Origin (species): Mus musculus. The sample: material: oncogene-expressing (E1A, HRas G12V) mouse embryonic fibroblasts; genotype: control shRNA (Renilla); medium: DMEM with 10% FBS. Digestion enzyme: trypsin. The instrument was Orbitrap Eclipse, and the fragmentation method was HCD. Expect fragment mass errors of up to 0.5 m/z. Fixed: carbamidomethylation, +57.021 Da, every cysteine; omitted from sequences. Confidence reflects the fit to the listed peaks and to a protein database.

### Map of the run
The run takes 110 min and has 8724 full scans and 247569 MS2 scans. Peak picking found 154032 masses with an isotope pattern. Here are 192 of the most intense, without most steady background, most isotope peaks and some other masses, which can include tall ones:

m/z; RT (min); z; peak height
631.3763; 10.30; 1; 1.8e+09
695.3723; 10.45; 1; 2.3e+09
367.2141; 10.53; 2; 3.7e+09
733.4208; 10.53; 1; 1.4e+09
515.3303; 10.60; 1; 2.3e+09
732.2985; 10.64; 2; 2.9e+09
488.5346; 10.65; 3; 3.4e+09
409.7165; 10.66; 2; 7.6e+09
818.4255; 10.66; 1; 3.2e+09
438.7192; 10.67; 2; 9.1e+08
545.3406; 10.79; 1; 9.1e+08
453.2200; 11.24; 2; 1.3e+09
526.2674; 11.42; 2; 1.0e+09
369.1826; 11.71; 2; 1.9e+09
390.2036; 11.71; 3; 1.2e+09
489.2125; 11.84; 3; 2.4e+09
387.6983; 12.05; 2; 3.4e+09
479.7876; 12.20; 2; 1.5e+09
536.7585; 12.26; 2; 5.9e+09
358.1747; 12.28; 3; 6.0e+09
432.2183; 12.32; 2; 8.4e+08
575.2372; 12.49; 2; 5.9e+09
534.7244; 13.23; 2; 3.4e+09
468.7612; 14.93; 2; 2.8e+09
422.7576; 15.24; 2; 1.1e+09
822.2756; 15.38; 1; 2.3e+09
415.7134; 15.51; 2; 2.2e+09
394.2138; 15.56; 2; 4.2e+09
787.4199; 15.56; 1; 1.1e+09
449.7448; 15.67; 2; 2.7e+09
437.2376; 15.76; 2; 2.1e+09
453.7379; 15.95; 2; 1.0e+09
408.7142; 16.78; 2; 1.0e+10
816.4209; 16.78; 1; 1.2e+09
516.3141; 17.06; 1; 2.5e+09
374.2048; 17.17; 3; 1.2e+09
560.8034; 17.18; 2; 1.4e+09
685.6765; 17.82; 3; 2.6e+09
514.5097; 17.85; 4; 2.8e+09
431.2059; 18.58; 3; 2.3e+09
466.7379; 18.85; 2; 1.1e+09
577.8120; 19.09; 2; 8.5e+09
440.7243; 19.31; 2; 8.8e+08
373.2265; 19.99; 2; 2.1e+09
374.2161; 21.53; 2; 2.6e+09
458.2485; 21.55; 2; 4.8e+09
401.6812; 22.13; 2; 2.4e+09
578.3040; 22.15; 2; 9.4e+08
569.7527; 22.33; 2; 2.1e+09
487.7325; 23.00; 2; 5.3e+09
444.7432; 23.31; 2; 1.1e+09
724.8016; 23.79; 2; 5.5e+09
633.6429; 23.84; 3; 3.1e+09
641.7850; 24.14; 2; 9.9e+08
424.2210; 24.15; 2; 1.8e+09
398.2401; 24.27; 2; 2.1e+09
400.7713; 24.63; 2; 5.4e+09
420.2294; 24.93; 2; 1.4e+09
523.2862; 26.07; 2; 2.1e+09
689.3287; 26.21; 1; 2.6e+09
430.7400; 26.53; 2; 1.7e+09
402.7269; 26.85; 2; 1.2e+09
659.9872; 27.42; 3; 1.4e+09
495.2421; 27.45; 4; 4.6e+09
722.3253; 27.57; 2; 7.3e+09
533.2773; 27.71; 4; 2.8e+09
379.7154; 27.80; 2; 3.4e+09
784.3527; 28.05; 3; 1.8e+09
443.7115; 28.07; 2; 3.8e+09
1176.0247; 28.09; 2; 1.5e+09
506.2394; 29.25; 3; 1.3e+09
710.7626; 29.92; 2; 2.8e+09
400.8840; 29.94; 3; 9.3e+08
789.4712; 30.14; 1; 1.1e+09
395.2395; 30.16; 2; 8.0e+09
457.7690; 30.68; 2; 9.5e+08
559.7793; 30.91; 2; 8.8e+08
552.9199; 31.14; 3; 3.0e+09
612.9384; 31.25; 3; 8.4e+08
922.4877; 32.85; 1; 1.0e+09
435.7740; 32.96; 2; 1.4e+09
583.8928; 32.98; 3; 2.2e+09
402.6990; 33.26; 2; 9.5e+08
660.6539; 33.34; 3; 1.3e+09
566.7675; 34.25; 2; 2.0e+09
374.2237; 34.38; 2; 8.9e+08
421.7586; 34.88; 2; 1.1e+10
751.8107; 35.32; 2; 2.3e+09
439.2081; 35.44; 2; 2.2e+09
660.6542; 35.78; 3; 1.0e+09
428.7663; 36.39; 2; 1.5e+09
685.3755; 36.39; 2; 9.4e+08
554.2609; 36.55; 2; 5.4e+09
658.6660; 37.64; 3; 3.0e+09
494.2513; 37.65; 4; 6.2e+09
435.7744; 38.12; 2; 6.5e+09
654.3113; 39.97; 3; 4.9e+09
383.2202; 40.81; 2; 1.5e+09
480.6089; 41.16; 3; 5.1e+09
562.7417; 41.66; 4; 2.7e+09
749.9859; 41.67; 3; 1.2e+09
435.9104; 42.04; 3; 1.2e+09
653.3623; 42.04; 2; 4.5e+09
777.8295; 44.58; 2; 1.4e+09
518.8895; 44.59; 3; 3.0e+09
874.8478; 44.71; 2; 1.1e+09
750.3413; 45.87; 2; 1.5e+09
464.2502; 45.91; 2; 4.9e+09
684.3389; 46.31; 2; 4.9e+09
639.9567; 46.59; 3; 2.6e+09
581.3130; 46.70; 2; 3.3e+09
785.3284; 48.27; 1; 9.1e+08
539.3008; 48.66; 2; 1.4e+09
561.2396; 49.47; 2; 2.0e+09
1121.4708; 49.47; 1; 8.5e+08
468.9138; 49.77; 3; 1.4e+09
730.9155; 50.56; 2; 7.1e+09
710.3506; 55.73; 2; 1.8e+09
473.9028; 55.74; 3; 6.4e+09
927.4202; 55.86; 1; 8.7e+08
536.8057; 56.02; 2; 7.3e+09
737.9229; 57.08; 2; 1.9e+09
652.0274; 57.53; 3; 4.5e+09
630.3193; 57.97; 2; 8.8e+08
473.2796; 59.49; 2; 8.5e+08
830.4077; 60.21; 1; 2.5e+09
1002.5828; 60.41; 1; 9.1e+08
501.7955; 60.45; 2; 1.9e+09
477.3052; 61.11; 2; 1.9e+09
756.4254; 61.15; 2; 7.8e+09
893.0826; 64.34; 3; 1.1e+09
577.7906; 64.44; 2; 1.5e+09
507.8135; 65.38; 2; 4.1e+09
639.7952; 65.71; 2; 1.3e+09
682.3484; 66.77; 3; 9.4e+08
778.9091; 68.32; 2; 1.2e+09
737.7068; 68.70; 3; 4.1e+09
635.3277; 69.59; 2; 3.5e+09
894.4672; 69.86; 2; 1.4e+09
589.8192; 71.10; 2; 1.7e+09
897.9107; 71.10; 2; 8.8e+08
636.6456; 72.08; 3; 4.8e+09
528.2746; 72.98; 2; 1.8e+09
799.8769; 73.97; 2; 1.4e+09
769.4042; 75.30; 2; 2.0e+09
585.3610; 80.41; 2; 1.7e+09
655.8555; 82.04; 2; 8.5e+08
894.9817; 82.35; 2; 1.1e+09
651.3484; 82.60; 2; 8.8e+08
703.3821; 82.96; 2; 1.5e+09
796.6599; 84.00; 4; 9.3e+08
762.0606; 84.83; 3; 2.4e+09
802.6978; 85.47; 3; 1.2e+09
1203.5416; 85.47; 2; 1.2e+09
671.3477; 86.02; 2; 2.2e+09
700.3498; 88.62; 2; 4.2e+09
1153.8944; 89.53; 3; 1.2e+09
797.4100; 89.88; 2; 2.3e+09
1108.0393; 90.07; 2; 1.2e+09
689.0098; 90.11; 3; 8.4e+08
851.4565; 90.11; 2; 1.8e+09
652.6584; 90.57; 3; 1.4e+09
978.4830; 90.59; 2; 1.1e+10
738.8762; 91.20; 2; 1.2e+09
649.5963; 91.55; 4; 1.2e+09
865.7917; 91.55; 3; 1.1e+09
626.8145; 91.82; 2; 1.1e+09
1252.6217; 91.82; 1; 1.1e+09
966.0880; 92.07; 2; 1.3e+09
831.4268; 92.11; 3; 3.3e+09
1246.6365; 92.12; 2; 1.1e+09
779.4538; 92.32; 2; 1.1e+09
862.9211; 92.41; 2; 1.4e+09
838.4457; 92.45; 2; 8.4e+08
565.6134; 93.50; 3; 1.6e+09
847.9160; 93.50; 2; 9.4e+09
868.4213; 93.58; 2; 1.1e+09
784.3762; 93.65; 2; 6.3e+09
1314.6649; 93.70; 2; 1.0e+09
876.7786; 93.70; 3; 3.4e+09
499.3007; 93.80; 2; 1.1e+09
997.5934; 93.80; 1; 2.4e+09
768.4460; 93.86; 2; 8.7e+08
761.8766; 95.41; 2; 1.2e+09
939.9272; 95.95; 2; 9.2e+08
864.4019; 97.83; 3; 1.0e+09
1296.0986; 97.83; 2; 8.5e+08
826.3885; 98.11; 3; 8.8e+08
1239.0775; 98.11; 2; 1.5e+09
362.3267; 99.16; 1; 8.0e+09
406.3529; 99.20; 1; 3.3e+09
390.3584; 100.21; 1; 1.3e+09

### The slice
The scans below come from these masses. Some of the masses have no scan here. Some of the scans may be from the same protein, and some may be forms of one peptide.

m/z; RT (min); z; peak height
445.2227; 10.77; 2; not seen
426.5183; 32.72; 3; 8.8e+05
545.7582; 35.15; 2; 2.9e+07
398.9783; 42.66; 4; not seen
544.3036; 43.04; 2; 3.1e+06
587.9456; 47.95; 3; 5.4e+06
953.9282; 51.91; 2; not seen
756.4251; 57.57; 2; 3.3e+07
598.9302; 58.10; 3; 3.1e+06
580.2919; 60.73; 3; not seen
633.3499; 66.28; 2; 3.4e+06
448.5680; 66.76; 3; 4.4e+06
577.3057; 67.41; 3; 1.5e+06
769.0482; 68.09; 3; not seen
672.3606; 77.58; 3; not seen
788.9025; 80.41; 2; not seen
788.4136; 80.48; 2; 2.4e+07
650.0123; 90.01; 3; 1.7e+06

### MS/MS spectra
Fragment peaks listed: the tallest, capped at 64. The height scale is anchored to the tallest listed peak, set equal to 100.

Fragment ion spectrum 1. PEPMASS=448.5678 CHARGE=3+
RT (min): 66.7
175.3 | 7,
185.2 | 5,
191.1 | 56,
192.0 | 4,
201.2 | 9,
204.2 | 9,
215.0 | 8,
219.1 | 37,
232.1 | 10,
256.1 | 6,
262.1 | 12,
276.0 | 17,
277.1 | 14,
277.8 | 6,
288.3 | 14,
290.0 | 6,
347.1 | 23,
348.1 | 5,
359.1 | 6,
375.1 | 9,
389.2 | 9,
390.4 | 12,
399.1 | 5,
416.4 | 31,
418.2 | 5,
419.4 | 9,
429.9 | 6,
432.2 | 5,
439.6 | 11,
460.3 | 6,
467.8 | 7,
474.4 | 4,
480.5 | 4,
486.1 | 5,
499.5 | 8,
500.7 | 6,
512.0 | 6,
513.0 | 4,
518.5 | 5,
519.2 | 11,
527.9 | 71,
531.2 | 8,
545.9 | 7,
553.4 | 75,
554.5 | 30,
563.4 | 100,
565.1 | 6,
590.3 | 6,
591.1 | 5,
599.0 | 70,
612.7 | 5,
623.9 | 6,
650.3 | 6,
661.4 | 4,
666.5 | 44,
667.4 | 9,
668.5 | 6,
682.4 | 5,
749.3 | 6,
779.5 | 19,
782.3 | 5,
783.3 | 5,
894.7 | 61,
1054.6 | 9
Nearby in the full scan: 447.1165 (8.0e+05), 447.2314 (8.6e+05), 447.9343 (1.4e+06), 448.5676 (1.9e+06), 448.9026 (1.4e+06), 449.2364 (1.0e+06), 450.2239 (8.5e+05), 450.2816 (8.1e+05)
Sequence: FAACDLLHQLR
Est. probability: 0.99
Not ruled out: nothing close
Fragment ions: 175.3 y1; 288.3 y2; 416.4 y3; 553.4 y4; 666.5 y5; 779.5 y6; 390.4 y6^2; 894.7 y7; 1054.6 y8; 527.9 y8^2; 563.4 y9^2; 599.0 y10^2; 219.1 b2; 565.1 b5; 201.2 b2-H2O; 432.2 b4-H2O; 191.1 a2; 554.5 y4 iso1; 667.4 y5 iso1

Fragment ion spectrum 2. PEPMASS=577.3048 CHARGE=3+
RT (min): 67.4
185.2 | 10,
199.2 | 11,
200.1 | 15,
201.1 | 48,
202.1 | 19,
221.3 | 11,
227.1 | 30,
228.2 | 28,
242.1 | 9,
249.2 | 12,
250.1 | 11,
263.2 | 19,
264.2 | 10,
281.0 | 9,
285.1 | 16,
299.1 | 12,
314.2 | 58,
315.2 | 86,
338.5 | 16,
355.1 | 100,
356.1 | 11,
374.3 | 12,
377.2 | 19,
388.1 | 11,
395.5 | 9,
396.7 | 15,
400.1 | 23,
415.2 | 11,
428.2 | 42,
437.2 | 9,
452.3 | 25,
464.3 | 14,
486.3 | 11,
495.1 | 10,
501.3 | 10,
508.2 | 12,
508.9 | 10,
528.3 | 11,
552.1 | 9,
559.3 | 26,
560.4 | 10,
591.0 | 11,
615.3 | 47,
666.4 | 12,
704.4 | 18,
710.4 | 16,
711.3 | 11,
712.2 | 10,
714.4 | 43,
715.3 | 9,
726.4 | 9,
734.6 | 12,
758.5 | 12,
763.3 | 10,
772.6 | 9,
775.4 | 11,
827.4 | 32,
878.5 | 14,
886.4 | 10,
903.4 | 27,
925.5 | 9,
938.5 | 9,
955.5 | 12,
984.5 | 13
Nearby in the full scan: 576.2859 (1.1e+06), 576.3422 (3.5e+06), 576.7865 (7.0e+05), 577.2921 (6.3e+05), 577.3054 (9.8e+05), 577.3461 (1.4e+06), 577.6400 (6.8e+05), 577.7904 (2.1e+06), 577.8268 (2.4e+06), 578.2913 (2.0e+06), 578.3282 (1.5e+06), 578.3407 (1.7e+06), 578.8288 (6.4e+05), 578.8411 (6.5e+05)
Sequence: LGHEPGLAQLVNYYR
Est. probability: 0.99
Not ruled out: nothing close
Fragment ions: 501.3 y3; 615.3 y4; 714.4 y5; 827.4 y6; 955.5 y7; 437.2 b4; 704.4 b7; 775.4 b8; 388.1 b8^2; 903.4 b9; 452.3 b9^2; 508.9 b10^2; 715.3 y5 iso1

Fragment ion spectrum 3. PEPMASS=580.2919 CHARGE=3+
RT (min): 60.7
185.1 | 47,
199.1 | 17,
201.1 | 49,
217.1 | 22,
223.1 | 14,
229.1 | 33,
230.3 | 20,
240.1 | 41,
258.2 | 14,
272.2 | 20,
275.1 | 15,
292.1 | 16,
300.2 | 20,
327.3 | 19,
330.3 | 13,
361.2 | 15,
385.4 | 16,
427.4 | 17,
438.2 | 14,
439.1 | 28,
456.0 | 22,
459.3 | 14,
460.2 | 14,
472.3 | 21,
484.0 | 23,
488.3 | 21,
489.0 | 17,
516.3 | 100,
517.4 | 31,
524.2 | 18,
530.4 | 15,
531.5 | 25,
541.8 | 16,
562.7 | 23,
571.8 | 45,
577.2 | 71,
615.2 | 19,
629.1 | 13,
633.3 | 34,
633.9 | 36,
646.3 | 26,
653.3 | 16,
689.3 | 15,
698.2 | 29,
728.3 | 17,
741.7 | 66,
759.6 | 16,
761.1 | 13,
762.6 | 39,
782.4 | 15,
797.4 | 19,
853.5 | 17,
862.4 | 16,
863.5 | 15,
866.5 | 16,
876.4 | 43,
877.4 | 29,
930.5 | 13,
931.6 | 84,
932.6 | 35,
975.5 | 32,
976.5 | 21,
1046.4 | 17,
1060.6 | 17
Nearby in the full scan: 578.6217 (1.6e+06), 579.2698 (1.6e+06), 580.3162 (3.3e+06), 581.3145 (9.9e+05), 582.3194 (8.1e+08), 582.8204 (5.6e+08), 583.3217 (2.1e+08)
Sequence: EQSELADLAEHIQQK
Est. probability: 0.99
Not ruled out: nothing close
Fragment ions: 275.1 y2; 516.3 y4; 653.3 y5; 782.4 y6; 853.5 y7; 427.4 y7^2; 484.0 y8^2; 541.8 y9^2; 577.2 y10^2; 633.3 y11^2; 698.2 y12^2; 741.7 y13^2; 240.1 b2-H2O; 258.2 b2 or y2-NH3; 327.3 y5^2 or b3-H2O; 517.4 y4 iso1

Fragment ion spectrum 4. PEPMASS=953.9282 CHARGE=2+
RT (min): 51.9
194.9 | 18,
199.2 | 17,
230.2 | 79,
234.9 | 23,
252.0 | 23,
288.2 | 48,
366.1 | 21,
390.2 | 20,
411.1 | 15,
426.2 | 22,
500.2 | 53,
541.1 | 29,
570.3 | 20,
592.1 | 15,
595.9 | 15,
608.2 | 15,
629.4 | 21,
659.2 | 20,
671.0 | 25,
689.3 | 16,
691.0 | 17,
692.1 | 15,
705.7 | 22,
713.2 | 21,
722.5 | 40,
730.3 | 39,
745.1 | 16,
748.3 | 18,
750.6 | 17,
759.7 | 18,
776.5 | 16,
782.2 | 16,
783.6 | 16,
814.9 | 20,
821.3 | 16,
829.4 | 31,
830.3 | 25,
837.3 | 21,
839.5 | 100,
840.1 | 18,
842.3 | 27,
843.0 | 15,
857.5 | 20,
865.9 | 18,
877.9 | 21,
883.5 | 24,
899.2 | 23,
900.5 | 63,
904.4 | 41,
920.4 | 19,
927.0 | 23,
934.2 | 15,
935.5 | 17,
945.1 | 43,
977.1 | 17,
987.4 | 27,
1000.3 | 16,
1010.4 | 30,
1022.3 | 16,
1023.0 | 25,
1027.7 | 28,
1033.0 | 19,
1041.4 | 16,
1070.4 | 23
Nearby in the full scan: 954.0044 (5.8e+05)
Sequence: TQCPTCCVAVTEPDLR
Est. probability: 0.99
Not ruled out: nothing close
Fragment ions: 288.2 y2; 500.2 y4; 629.4 y5; 730.3 y6; 829.4 y7; 900.5 y8; 839.5 y14^2; 230.2 b2; 390.2 b3; 748.3 b6; 945.1 precursor-H2O^2

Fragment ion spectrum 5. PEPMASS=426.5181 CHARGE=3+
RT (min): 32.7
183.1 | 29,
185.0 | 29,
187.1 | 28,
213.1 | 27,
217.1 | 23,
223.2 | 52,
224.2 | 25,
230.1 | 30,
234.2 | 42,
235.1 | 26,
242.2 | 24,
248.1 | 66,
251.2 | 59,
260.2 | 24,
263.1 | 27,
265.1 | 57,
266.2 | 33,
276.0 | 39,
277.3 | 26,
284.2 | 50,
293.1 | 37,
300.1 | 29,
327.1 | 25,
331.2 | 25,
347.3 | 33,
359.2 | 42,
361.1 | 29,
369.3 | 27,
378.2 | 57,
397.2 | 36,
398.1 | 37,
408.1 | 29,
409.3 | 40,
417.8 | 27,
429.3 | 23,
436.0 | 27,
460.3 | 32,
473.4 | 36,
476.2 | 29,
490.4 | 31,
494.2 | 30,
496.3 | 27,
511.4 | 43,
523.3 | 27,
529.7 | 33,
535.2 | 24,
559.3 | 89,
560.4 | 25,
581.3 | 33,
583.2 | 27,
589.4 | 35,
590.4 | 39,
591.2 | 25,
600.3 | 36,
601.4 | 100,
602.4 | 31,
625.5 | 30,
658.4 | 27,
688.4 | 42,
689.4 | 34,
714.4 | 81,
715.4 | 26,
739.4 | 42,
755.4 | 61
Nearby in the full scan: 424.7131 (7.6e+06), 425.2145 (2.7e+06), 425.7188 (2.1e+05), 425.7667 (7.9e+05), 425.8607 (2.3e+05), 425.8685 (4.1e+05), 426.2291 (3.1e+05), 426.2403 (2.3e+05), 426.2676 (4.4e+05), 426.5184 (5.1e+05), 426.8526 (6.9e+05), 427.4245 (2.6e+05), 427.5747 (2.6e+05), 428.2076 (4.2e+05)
Sequence: SCCDPFNIHK
Est. probability: 0.99
Not ruled out: nothing close
Fragment ions: 284.2 y2; 397.2 y3; 511.4 y4; 658.4 y5; 755.4 y6; 378.2 y6^2; 436.0 y7^2; 248.1 b2; 408.1 b3

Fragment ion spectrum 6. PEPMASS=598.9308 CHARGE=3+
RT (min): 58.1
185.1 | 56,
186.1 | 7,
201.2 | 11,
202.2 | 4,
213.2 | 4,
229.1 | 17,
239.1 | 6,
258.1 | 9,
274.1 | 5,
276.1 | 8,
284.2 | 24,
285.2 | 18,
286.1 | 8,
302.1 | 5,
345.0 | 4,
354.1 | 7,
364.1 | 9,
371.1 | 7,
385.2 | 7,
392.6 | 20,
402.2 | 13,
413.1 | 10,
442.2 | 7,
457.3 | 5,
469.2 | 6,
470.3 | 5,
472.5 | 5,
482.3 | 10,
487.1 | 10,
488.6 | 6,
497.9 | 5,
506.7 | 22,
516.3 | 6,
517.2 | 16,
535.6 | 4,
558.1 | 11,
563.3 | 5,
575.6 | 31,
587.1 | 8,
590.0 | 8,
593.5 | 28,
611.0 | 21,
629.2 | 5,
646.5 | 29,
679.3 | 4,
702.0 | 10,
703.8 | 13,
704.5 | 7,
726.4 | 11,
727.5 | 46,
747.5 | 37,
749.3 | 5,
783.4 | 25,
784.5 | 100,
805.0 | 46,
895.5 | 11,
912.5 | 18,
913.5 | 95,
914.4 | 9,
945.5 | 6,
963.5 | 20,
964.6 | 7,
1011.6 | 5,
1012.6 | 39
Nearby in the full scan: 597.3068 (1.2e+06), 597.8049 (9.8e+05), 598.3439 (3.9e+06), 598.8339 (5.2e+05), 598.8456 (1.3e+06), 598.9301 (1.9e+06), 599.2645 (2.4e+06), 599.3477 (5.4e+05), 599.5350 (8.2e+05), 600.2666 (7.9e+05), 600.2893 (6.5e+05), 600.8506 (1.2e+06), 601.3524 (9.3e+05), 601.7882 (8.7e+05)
Sequence: WDSDAAWGMDRVEEK
Est. probability: 0.99
Not ruled out: nothing close
Fragment ions: 482.3 y8^2; 611.0 y10^2; 747.5 y13^2; 805.0 y14^2; 284.2 b2-H2O; 575.6 y9^2 or b5

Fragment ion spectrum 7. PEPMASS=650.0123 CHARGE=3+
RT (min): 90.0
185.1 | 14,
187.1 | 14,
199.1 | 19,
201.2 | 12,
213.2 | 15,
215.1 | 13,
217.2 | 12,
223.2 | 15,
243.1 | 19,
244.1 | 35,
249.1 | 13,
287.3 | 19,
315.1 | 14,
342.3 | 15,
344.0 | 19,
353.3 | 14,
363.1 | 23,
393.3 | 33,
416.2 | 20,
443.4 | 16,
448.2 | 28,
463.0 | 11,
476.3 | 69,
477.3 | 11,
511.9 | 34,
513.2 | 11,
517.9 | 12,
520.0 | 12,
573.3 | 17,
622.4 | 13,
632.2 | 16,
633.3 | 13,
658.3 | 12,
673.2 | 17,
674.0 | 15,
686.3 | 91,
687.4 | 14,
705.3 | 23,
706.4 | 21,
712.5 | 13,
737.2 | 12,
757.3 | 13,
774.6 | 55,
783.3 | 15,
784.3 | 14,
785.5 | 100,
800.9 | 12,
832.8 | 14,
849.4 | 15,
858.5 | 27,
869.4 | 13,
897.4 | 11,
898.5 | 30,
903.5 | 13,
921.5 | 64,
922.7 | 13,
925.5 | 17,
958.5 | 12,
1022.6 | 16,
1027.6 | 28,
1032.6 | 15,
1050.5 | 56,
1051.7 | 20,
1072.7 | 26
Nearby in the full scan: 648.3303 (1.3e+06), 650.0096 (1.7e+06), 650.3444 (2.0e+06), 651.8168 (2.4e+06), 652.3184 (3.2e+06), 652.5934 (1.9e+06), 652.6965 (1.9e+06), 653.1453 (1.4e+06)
Sequence: LTVGAMIVEEMRAAIESK
Est. probability: 0.90
Not ruled out: nothing close
Fragment ions: 363.1 y3; 476.3 y4; 774.6 y7; 517.9 y9^2; 632.2 y11^2; 215.1 b2; 573.3 b6; 686.3 b7; 785.5 b8; 393.3 b8^2; 737.2 b14^2; 217.2 y2-NH3; 187.1 a2; 477.3 y4 iso1; 687.4 b7 iso1

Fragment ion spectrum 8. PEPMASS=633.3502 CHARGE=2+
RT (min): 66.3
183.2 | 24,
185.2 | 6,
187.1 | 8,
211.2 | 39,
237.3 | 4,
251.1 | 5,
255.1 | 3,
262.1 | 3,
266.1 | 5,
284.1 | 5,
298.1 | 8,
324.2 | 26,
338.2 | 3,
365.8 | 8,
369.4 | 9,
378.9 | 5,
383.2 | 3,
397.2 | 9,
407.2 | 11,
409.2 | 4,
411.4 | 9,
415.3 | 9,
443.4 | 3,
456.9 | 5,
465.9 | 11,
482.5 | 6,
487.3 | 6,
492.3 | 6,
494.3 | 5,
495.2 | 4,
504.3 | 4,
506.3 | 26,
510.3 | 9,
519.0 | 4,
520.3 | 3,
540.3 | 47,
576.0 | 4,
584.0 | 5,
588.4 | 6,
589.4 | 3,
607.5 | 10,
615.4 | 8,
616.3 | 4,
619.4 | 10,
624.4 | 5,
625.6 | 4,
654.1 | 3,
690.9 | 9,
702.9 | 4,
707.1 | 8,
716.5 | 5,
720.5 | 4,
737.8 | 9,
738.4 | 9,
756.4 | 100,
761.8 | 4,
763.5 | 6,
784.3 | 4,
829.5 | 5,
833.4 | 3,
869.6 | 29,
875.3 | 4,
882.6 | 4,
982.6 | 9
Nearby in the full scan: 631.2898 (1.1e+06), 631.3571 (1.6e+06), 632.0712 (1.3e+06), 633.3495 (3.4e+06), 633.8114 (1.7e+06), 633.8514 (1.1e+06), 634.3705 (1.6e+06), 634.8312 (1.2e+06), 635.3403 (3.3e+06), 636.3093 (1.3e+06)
Sequence: VSPLLPATHVTM
Est. probability: 0.99
Not ruled out: nothing close
Fragment ions: 251.1 y2; 487.3 y4; 588.4 y5; 756.4 y7; 869.6 y8; 982.6 y9; 540.3 y10^2; 187.1 b2; 284.1 b3; 397.2 b4; 510.3 b5; 607.5 b6; 738.4 y7-H2O; 266.1 b3-H2O; 369.4 a4; 482.5 a5

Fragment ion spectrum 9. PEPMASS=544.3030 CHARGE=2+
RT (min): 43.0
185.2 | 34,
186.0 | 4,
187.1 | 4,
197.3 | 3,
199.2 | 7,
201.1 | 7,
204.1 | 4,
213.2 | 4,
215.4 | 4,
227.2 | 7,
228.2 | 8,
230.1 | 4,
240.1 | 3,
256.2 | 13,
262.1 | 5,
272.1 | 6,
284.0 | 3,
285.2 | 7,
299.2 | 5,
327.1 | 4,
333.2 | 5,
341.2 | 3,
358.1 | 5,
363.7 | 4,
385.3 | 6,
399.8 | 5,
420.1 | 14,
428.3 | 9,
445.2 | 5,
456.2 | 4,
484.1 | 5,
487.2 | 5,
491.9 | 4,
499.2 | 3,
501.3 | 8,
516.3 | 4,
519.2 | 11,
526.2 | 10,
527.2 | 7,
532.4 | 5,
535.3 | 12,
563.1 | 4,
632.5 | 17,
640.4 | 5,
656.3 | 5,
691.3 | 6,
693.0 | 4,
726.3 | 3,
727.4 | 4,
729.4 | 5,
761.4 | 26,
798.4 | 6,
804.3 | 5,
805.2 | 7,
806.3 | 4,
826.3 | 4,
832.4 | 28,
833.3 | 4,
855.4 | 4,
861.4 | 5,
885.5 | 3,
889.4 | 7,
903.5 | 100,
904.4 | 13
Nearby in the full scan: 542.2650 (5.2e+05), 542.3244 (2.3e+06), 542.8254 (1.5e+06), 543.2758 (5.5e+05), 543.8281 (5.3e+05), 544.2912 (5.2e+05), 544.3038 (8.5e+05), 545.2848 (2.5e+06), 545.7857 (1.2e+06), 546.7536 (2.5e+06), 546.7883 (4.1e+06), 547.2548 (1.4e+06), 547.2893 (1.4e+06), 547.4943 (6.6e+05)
Sequence: AIAAELVSADK
Est. probability: 0.99
Not ruled out: nothing close
Fragment ions: 262.1 y2; 333.2 y3; 420.1 y4; 519.2 y5; 632.5 y6; 761.4 y7; 832.4 y8; 903.5 y9; 185.2 b2; 256.2 b3; 327.1 b4; 456.2 b5; 501.3 y5-H2O; 885.5 y9-H2O; 228.2 a3; 299.2 a4; 428.3 a5; 640.4 a7; 727.4 a8; 798.4 a9; 535.3 precursor-H2O^2; 833.3 y8 iso1; 904.4 y9 iso1

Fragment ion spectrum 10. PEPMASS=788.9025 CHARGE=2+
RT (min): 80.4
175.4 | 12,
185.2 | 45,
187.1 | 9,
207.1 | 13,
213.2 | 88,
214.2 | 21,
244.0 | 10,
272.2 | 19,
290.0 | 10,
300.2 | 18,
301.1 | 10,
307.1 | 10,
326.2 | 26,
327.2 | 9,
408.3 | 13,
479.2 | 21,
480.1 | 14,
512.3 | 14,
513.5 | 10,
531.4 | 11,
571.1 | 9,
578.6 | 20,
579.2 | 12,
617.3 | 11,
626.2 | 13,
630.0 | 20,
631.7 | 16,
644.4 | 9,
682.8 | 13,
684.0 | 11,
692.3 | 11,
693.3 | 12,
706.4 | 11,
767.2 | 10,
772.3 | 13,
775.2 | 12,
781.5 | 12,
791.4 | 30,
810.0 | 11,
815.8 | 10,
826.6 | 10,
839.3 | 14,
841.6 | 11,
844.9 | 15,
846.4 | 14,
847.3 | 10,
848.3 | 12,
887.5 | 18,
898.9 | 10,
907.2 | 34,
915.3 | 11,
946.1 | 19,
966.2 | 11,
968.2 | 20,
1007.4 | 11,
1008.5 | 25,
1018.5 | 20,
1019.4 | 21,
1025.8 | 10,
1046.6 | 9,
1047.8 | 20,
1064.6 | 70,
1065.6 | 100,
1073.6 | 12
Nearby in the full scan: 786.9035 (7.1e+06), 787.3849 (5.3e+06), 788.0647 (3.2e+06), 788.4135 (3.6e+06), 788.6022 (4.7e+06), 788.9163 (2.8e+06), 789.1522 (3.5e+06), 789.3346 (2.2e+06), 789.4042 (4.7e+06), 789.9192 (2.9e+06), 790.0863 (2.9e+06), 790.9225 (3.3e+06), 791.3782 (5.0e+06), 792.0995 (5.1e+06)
Sequence: LVIWGTDVN(deam)VATCK
Est. probability: 0.80
Not ruled out: nothing close
Fragment ions: 307.1 y2; 408.3 y3; 479.2 y4; 693.3 y6; 1008.5 y9; 1065.6 y10; 682.8 y12^2; 213.2 b2; 326.2 b3; 512.3 b4; 185.2 a2

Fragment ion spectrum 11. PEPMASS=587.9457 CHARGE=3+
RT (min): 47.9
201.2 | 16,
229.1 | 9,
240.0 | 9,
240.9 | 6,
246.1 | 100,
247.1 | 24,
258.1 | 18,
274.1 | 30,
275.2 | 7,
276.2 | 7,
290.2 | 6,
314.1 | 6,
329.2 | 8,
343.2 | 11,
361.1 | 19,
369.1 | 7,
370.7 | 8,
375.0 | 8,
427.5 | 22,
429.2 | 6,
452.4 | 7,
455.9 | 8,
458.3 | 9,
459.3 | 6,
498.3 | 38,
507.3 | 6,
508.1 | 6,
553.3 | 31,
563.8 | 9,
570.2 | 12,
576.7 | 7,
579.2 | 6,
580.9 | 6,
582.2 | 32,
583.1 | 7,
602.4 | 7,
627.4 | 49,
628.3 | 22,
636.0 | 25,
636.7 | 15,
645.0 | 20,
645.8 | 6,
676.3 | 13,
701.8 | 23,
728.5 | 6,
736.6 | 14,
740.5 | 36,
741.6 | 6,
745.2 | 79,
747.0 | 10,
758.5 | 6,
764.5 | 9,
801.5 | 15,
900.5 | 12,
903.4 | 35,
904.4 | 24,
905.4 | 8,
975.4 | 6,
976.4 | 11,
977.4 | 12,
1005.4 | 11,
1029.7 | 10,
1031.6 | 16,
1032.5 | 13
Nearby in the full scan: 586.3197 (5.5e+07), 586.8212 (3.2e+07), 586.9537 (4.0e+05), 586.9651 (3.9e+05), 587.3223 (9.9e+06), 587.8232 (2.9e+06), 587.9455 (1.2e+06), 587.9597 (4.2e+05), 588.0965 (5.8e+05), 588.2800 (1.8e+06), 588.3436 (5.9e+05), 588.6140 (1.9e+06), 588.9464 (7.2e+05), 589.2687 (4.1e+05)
Sequence: CLSLQEQYLEAHDR
Est. probability: 0.99
Not ruled out: nothing close
Fragment ions: 290.2 y2; 427.5 y3; 498.3 y4; 627.4 y5; 314.1 y5^2; 740.5 y6; 903.4 y7; 452.4 y7^2; 1031.6 y8; 580.9 y9^2; 645.0 y10^2; 701.8 y11^2; 745.2 y12^2; 801.5 y13^2; 274.1 b2; 361.1 b3; 602.4 b5; 507.3 y8-H2O^2; 636.0 y10-H2O^2; 343.2 b3-H2O; 246.1 a2; 582.2 precursor-H2O^3; 628.3 y5 iso1; 741.6 y6 iso1; 904.4 y7 iso1; 1032.5 y8 iso1

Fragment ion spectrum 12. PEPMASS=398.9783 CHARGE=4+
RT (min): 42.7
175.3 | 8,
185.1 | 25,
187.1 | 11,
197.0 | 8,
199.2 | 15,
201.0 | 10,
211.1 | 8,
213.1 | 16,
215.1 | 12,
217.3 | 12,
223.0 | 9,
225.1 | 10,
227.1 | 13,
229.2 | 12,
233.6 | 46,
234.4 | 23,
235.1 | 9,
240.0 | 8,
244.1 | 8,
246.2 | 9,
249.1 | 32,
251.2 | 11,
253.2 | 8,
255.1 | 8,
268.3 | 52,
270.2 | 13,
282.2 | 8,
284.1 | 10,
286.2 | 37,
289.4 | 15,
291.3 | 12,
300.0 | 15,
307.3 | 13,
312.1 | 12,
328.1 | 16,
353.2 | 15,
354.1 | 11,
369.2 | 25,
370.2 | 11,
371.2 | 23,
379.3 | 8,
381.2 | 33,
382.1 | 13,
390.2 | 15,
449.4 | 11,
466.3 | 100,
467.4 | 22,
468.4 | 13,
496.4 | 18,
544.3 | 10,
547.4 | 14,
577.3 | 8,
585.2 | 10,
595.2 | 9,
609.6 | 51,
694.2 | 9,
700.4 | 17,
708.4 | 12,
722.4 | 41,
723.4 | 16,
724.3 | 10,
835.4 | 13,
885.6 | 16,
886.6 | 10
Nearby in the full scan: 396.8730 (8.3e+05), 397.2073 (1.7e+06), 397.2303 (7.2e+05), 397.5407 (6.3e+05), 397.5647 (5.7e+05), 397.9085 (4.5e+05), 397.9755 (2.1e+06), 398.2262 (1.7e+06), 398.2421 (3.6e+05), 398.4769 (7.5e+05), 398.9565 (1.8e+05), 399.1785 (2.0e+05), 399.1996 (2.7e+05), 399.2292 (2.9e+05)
Sequence: YLERPLLLEPGHR
Est. probability: 0.99
Not ruled out: nothing close
Fragment ions: 175.3 y1; 312.1 y2; 369.2 y3; 466.3 y4; 233.6 y4^2; 595.2 y5; 708.4 y6; 885.6 b7; 577.3 y5-H2O; 544.3 b4-H2O; 249.1 a2; 467.4 y4 iso1; 886.6 b7 iso1

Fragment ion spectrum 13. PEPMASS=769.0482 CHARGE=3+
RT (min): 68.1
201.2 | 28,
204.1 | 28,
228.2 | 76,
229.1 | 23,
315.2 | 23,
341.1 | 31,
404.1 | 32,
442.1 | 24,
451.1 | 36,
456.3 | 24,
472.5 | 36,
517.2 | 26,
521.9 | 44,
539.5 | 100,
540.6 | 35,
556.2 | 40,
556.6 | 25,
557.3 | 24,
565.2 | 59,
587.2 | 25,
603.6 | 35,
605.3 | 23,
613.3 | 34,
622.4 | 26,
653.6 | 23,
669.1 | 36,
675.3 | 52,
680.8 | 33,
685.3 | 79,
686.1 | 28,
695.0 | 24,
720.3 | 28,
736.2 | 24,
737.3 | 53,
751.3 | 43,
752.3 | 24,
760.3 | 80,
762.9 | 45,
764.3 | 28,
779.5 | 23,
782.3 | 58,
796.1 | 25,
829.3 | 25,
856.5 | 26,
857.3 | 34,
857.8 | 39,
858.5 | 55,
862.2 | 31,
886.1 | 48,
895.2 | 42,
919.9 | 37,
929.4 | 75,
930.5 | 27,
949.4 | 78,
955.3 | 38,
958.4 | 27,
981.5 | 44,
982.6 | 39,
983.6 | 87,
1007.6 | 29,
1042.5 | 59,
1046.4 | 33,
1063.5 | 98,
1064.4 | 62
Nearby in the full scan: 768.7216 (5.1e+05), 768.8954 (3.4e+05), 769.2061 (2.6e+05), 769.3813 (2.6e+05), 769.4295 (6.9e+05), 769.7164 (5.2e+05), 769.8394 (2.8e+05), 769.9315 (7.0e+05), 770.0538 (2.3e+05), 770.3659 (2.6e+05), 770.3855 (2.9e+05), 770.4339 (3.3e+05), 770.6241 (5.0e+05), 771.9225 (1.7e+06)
Sequence: RPAASSDPFLSLNSTEDLAEGK
Est. probability: 0.99
Not ruled out: nothing close
Fragment ions: 204.1 y2; 404.1 y4; 517.2 y5; 862.2 y8; 949.4 y9; 1063.5 y10; 955.3 y18^2; 685.3 b7; 782.3 b8; 929.4 b9; 1042.5 b10; 521.9 b10^2; 565.2 b11^2; 895.2 b17^2; 315.2 y3-H2O; 930.5 b9 iso1; 1064.4 y10 iso1

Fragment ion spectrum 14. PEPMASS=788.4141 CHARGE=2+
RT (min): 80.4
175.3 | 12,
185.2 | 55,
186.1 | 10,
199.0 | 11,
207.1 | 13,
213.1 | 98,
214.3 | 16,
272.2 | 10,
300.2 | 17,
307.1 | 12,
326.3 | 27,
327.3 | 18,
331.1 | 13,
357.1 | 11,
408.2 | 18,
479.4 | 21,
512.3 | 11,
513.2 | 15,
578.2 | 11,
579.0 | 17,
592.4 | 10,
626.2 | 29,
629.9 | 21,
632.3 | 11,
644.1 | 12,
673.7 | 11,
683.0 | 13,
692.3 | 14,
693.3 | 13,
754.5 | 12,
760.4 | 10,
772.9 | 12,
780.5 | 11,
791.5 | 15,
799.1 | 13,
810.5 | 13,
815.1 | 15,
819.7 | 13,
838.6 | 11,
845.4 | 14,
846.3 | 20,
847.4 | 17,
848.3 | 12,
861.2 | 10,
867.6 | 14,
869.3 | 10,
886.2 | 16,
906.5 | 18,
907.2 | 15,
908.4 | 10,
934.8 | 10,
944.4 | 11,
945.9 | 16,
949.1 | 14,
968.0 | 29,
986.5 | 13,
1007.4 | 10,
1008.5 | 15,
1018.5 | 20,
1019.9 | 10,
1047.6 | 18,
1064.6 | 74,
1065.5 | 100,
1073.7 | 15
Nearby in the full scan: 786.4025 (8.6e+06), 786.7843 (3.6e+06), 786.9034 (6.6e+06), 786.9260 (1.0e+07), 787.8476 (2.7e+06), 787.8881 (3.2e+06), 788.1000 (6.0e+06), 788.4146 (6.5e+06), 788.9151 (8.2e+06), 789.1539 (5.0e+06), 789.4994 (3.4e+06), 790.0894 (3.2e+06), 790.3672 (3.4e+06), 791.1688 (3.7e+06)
Sequence: LVIWGTDVNVATCK
Est. probability: 0.99
Not ruled out: nothing close
Fragment ions: 307.1 y2; 408.2 y3; 479.4 y4; 578.2 y5; 692.3 y6; 791.5 y7; 906.5 y8; 1007.4 y9; 1064.6 y10; 213.1 b2; 326.3 b3; 512.3 b4; 185.2 a2

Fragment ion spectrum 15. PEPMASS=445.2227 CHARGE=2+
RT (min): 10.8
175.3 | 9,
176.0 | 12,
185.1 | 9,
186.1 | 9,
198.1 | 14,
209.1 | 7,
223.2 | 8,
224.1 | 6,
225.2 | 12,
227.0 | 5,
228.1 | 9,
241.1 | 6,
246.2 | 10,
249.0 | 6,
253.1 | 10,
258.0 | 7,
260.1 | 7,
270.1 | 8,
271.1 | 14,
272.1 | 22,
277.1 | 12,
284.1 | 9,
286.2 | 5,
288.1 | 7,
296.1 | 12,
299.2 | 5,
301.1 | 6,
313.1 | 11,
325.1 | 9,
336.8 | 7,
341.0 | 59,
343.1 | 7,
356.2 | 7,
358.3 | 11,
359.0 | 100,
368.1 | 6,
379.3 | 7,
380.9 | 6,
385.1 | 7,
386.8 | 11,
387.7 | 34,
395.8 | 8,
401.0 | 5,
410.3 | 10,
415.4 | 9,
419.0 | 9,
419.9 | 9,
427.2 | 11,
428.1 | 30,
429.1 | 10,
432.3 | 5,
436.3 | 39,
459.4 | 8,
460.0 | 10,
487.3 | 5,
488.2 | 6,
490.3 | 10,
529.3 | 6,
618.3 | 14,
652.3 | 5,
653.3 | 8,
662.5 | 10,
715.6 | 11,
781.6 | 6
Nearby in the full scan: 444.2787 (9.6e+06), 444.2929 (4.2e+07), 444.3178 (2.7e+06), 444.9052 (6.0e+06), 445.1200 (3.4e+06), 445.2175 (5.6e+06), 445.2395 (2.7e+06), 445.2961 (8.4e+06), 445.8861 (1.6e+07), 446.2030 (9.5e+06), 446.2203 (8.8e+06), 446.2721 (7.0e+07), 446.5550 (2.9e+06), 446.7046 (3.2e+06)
Sequence: SSPASTPSR
Est. probability: 0.98
Not ruled out: nothing close
Fragment ions: 359.0 y3; 618.3 y6; 358.3 y7^2; 272.1 b3; 343.1 b4; 529.3 y5-H2O; 325.1 b4-H2O; 175.3 y1 or b2; 715.6 y7 or b8; 436.3 precursor-H2O^2

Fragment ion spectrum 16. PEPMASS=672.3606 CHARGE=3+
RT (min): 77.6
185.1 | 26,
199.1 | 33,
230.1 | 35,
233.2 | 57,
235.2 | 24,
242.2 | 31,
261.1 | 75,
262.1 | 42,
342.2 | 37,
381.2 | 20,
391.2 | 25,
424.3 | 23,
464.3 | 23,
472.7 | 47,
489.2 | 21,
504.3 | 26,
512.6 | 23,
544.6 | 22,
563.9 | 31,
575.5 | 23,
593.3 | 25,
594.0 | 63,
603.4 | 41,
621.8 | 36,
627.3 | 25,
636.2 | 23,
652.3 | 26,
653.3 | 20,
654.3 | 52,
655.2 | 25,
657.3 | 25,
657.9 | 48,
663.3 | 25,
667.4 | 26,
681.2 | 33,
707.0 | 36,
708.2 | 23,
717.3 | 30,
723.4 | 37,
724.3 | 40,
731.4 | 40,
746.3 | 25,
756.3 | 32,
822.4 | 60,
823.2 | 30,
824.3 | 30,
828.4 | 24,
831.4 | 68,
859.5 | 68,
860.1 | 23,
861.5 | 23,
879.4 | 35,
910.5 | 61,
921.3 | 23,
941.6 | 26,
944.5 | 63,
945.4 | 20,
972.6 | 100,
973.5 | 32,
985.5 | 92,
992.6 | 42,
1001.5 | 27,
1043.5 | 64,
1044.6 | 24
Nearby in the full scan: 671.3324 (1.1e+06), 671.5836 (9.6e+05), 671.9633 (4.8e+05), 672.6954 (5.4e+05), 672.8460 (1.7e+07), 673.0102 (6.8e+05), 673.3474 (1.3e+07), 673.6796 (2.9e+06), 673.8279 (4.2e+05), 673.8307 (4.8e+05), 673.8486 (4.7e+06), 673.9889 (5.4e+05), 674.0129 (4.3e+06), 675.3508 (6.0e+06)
Sequence: RTVNMDNLVLQQVLESR
Est. probability: 0.99
Not ruled out: nothing close
Fragment ions: 262.1 y2; 391.2 y3; 504.3 y4; 603.4 y5; 731.4 y6; 859.5 y7; 972.6 y8; 593.3 y10^2; 879.4 y15^2; 717.3 b6; 831.4 b7; 944.5 b8; 472.7 b8^2; 1043.5 b9; 707.0 b12^2; 756.3 b13^2; 230.1 a2; 945.4 b8 iso1; 973.5 y8 iso1; 1044.6 b9 iso1

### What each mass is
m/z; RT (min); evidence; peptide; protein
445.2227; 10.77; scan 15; SSPASTPSR; Mcm4
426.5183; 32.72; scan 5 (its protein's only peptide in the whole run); SCCDPFNIHK; Arl14ep (rests on one peptide)
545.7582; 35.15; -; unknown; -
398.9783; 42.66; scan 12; YLERPLLLEPGHR; Ttl
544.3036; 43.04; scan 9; AIAAELVSADK; Nasp
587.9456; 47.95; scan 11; CLSLQEQYLEAHDR; Nasp
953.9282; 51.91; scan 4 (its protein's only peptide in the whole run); TQCPTCCVAVTEPDLR; Rad18 (rests on one peptide)
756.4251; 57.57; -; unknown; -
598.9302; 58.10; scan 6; WDSDAAWGMDRVEEK; Arfgap2
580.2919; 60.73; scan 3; EQSELADLAEHIQQK; Cog3
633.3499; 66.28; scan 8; VSPLLPATHVTM; Iars2
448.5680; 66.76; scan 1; FAACDLLHQLR; Aprt
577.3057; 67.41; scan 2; LGHEPGLAQLVNYYR; Ttl
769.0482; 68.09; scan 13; RPAASSDPFLSLNSTEDLAEGK; Arhgap6
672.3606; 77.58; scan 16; RTVNMDNLVLQQVLESR; Gsdme
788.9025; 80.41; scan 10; LVIWGTDVN(deam)VATCK (uncertain); Mcm4, if the peptide is right
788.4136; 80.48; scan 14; LVIWGTDVNVATCK; Mcm4
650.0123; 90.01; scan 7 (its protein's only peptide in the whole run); LTVGAMIVEEMRAAIESK; Polh (rests on one peptide)

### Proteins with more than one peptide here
- Scans 2 and 12: 2 peptides of Tubulin--tyrosine ligase (Ttl, P38585). These scans cover residues 52-66 and 185-197 of its 377 residues.
- Scans 9 and 11: 2 peptides of Nuclear autoantigenic sperm protein (Nasp, Q99MD9). These scans cover residues 10-20 and 554-567 of its 773 residues.
- Scans 14 and 15: 2 peptides of DNA replication licensing factor MCM4 (Mcm4, P49717). These scans cover residues 2-10 and 149-162 of its 862 residues. Scan 10 may belong here too.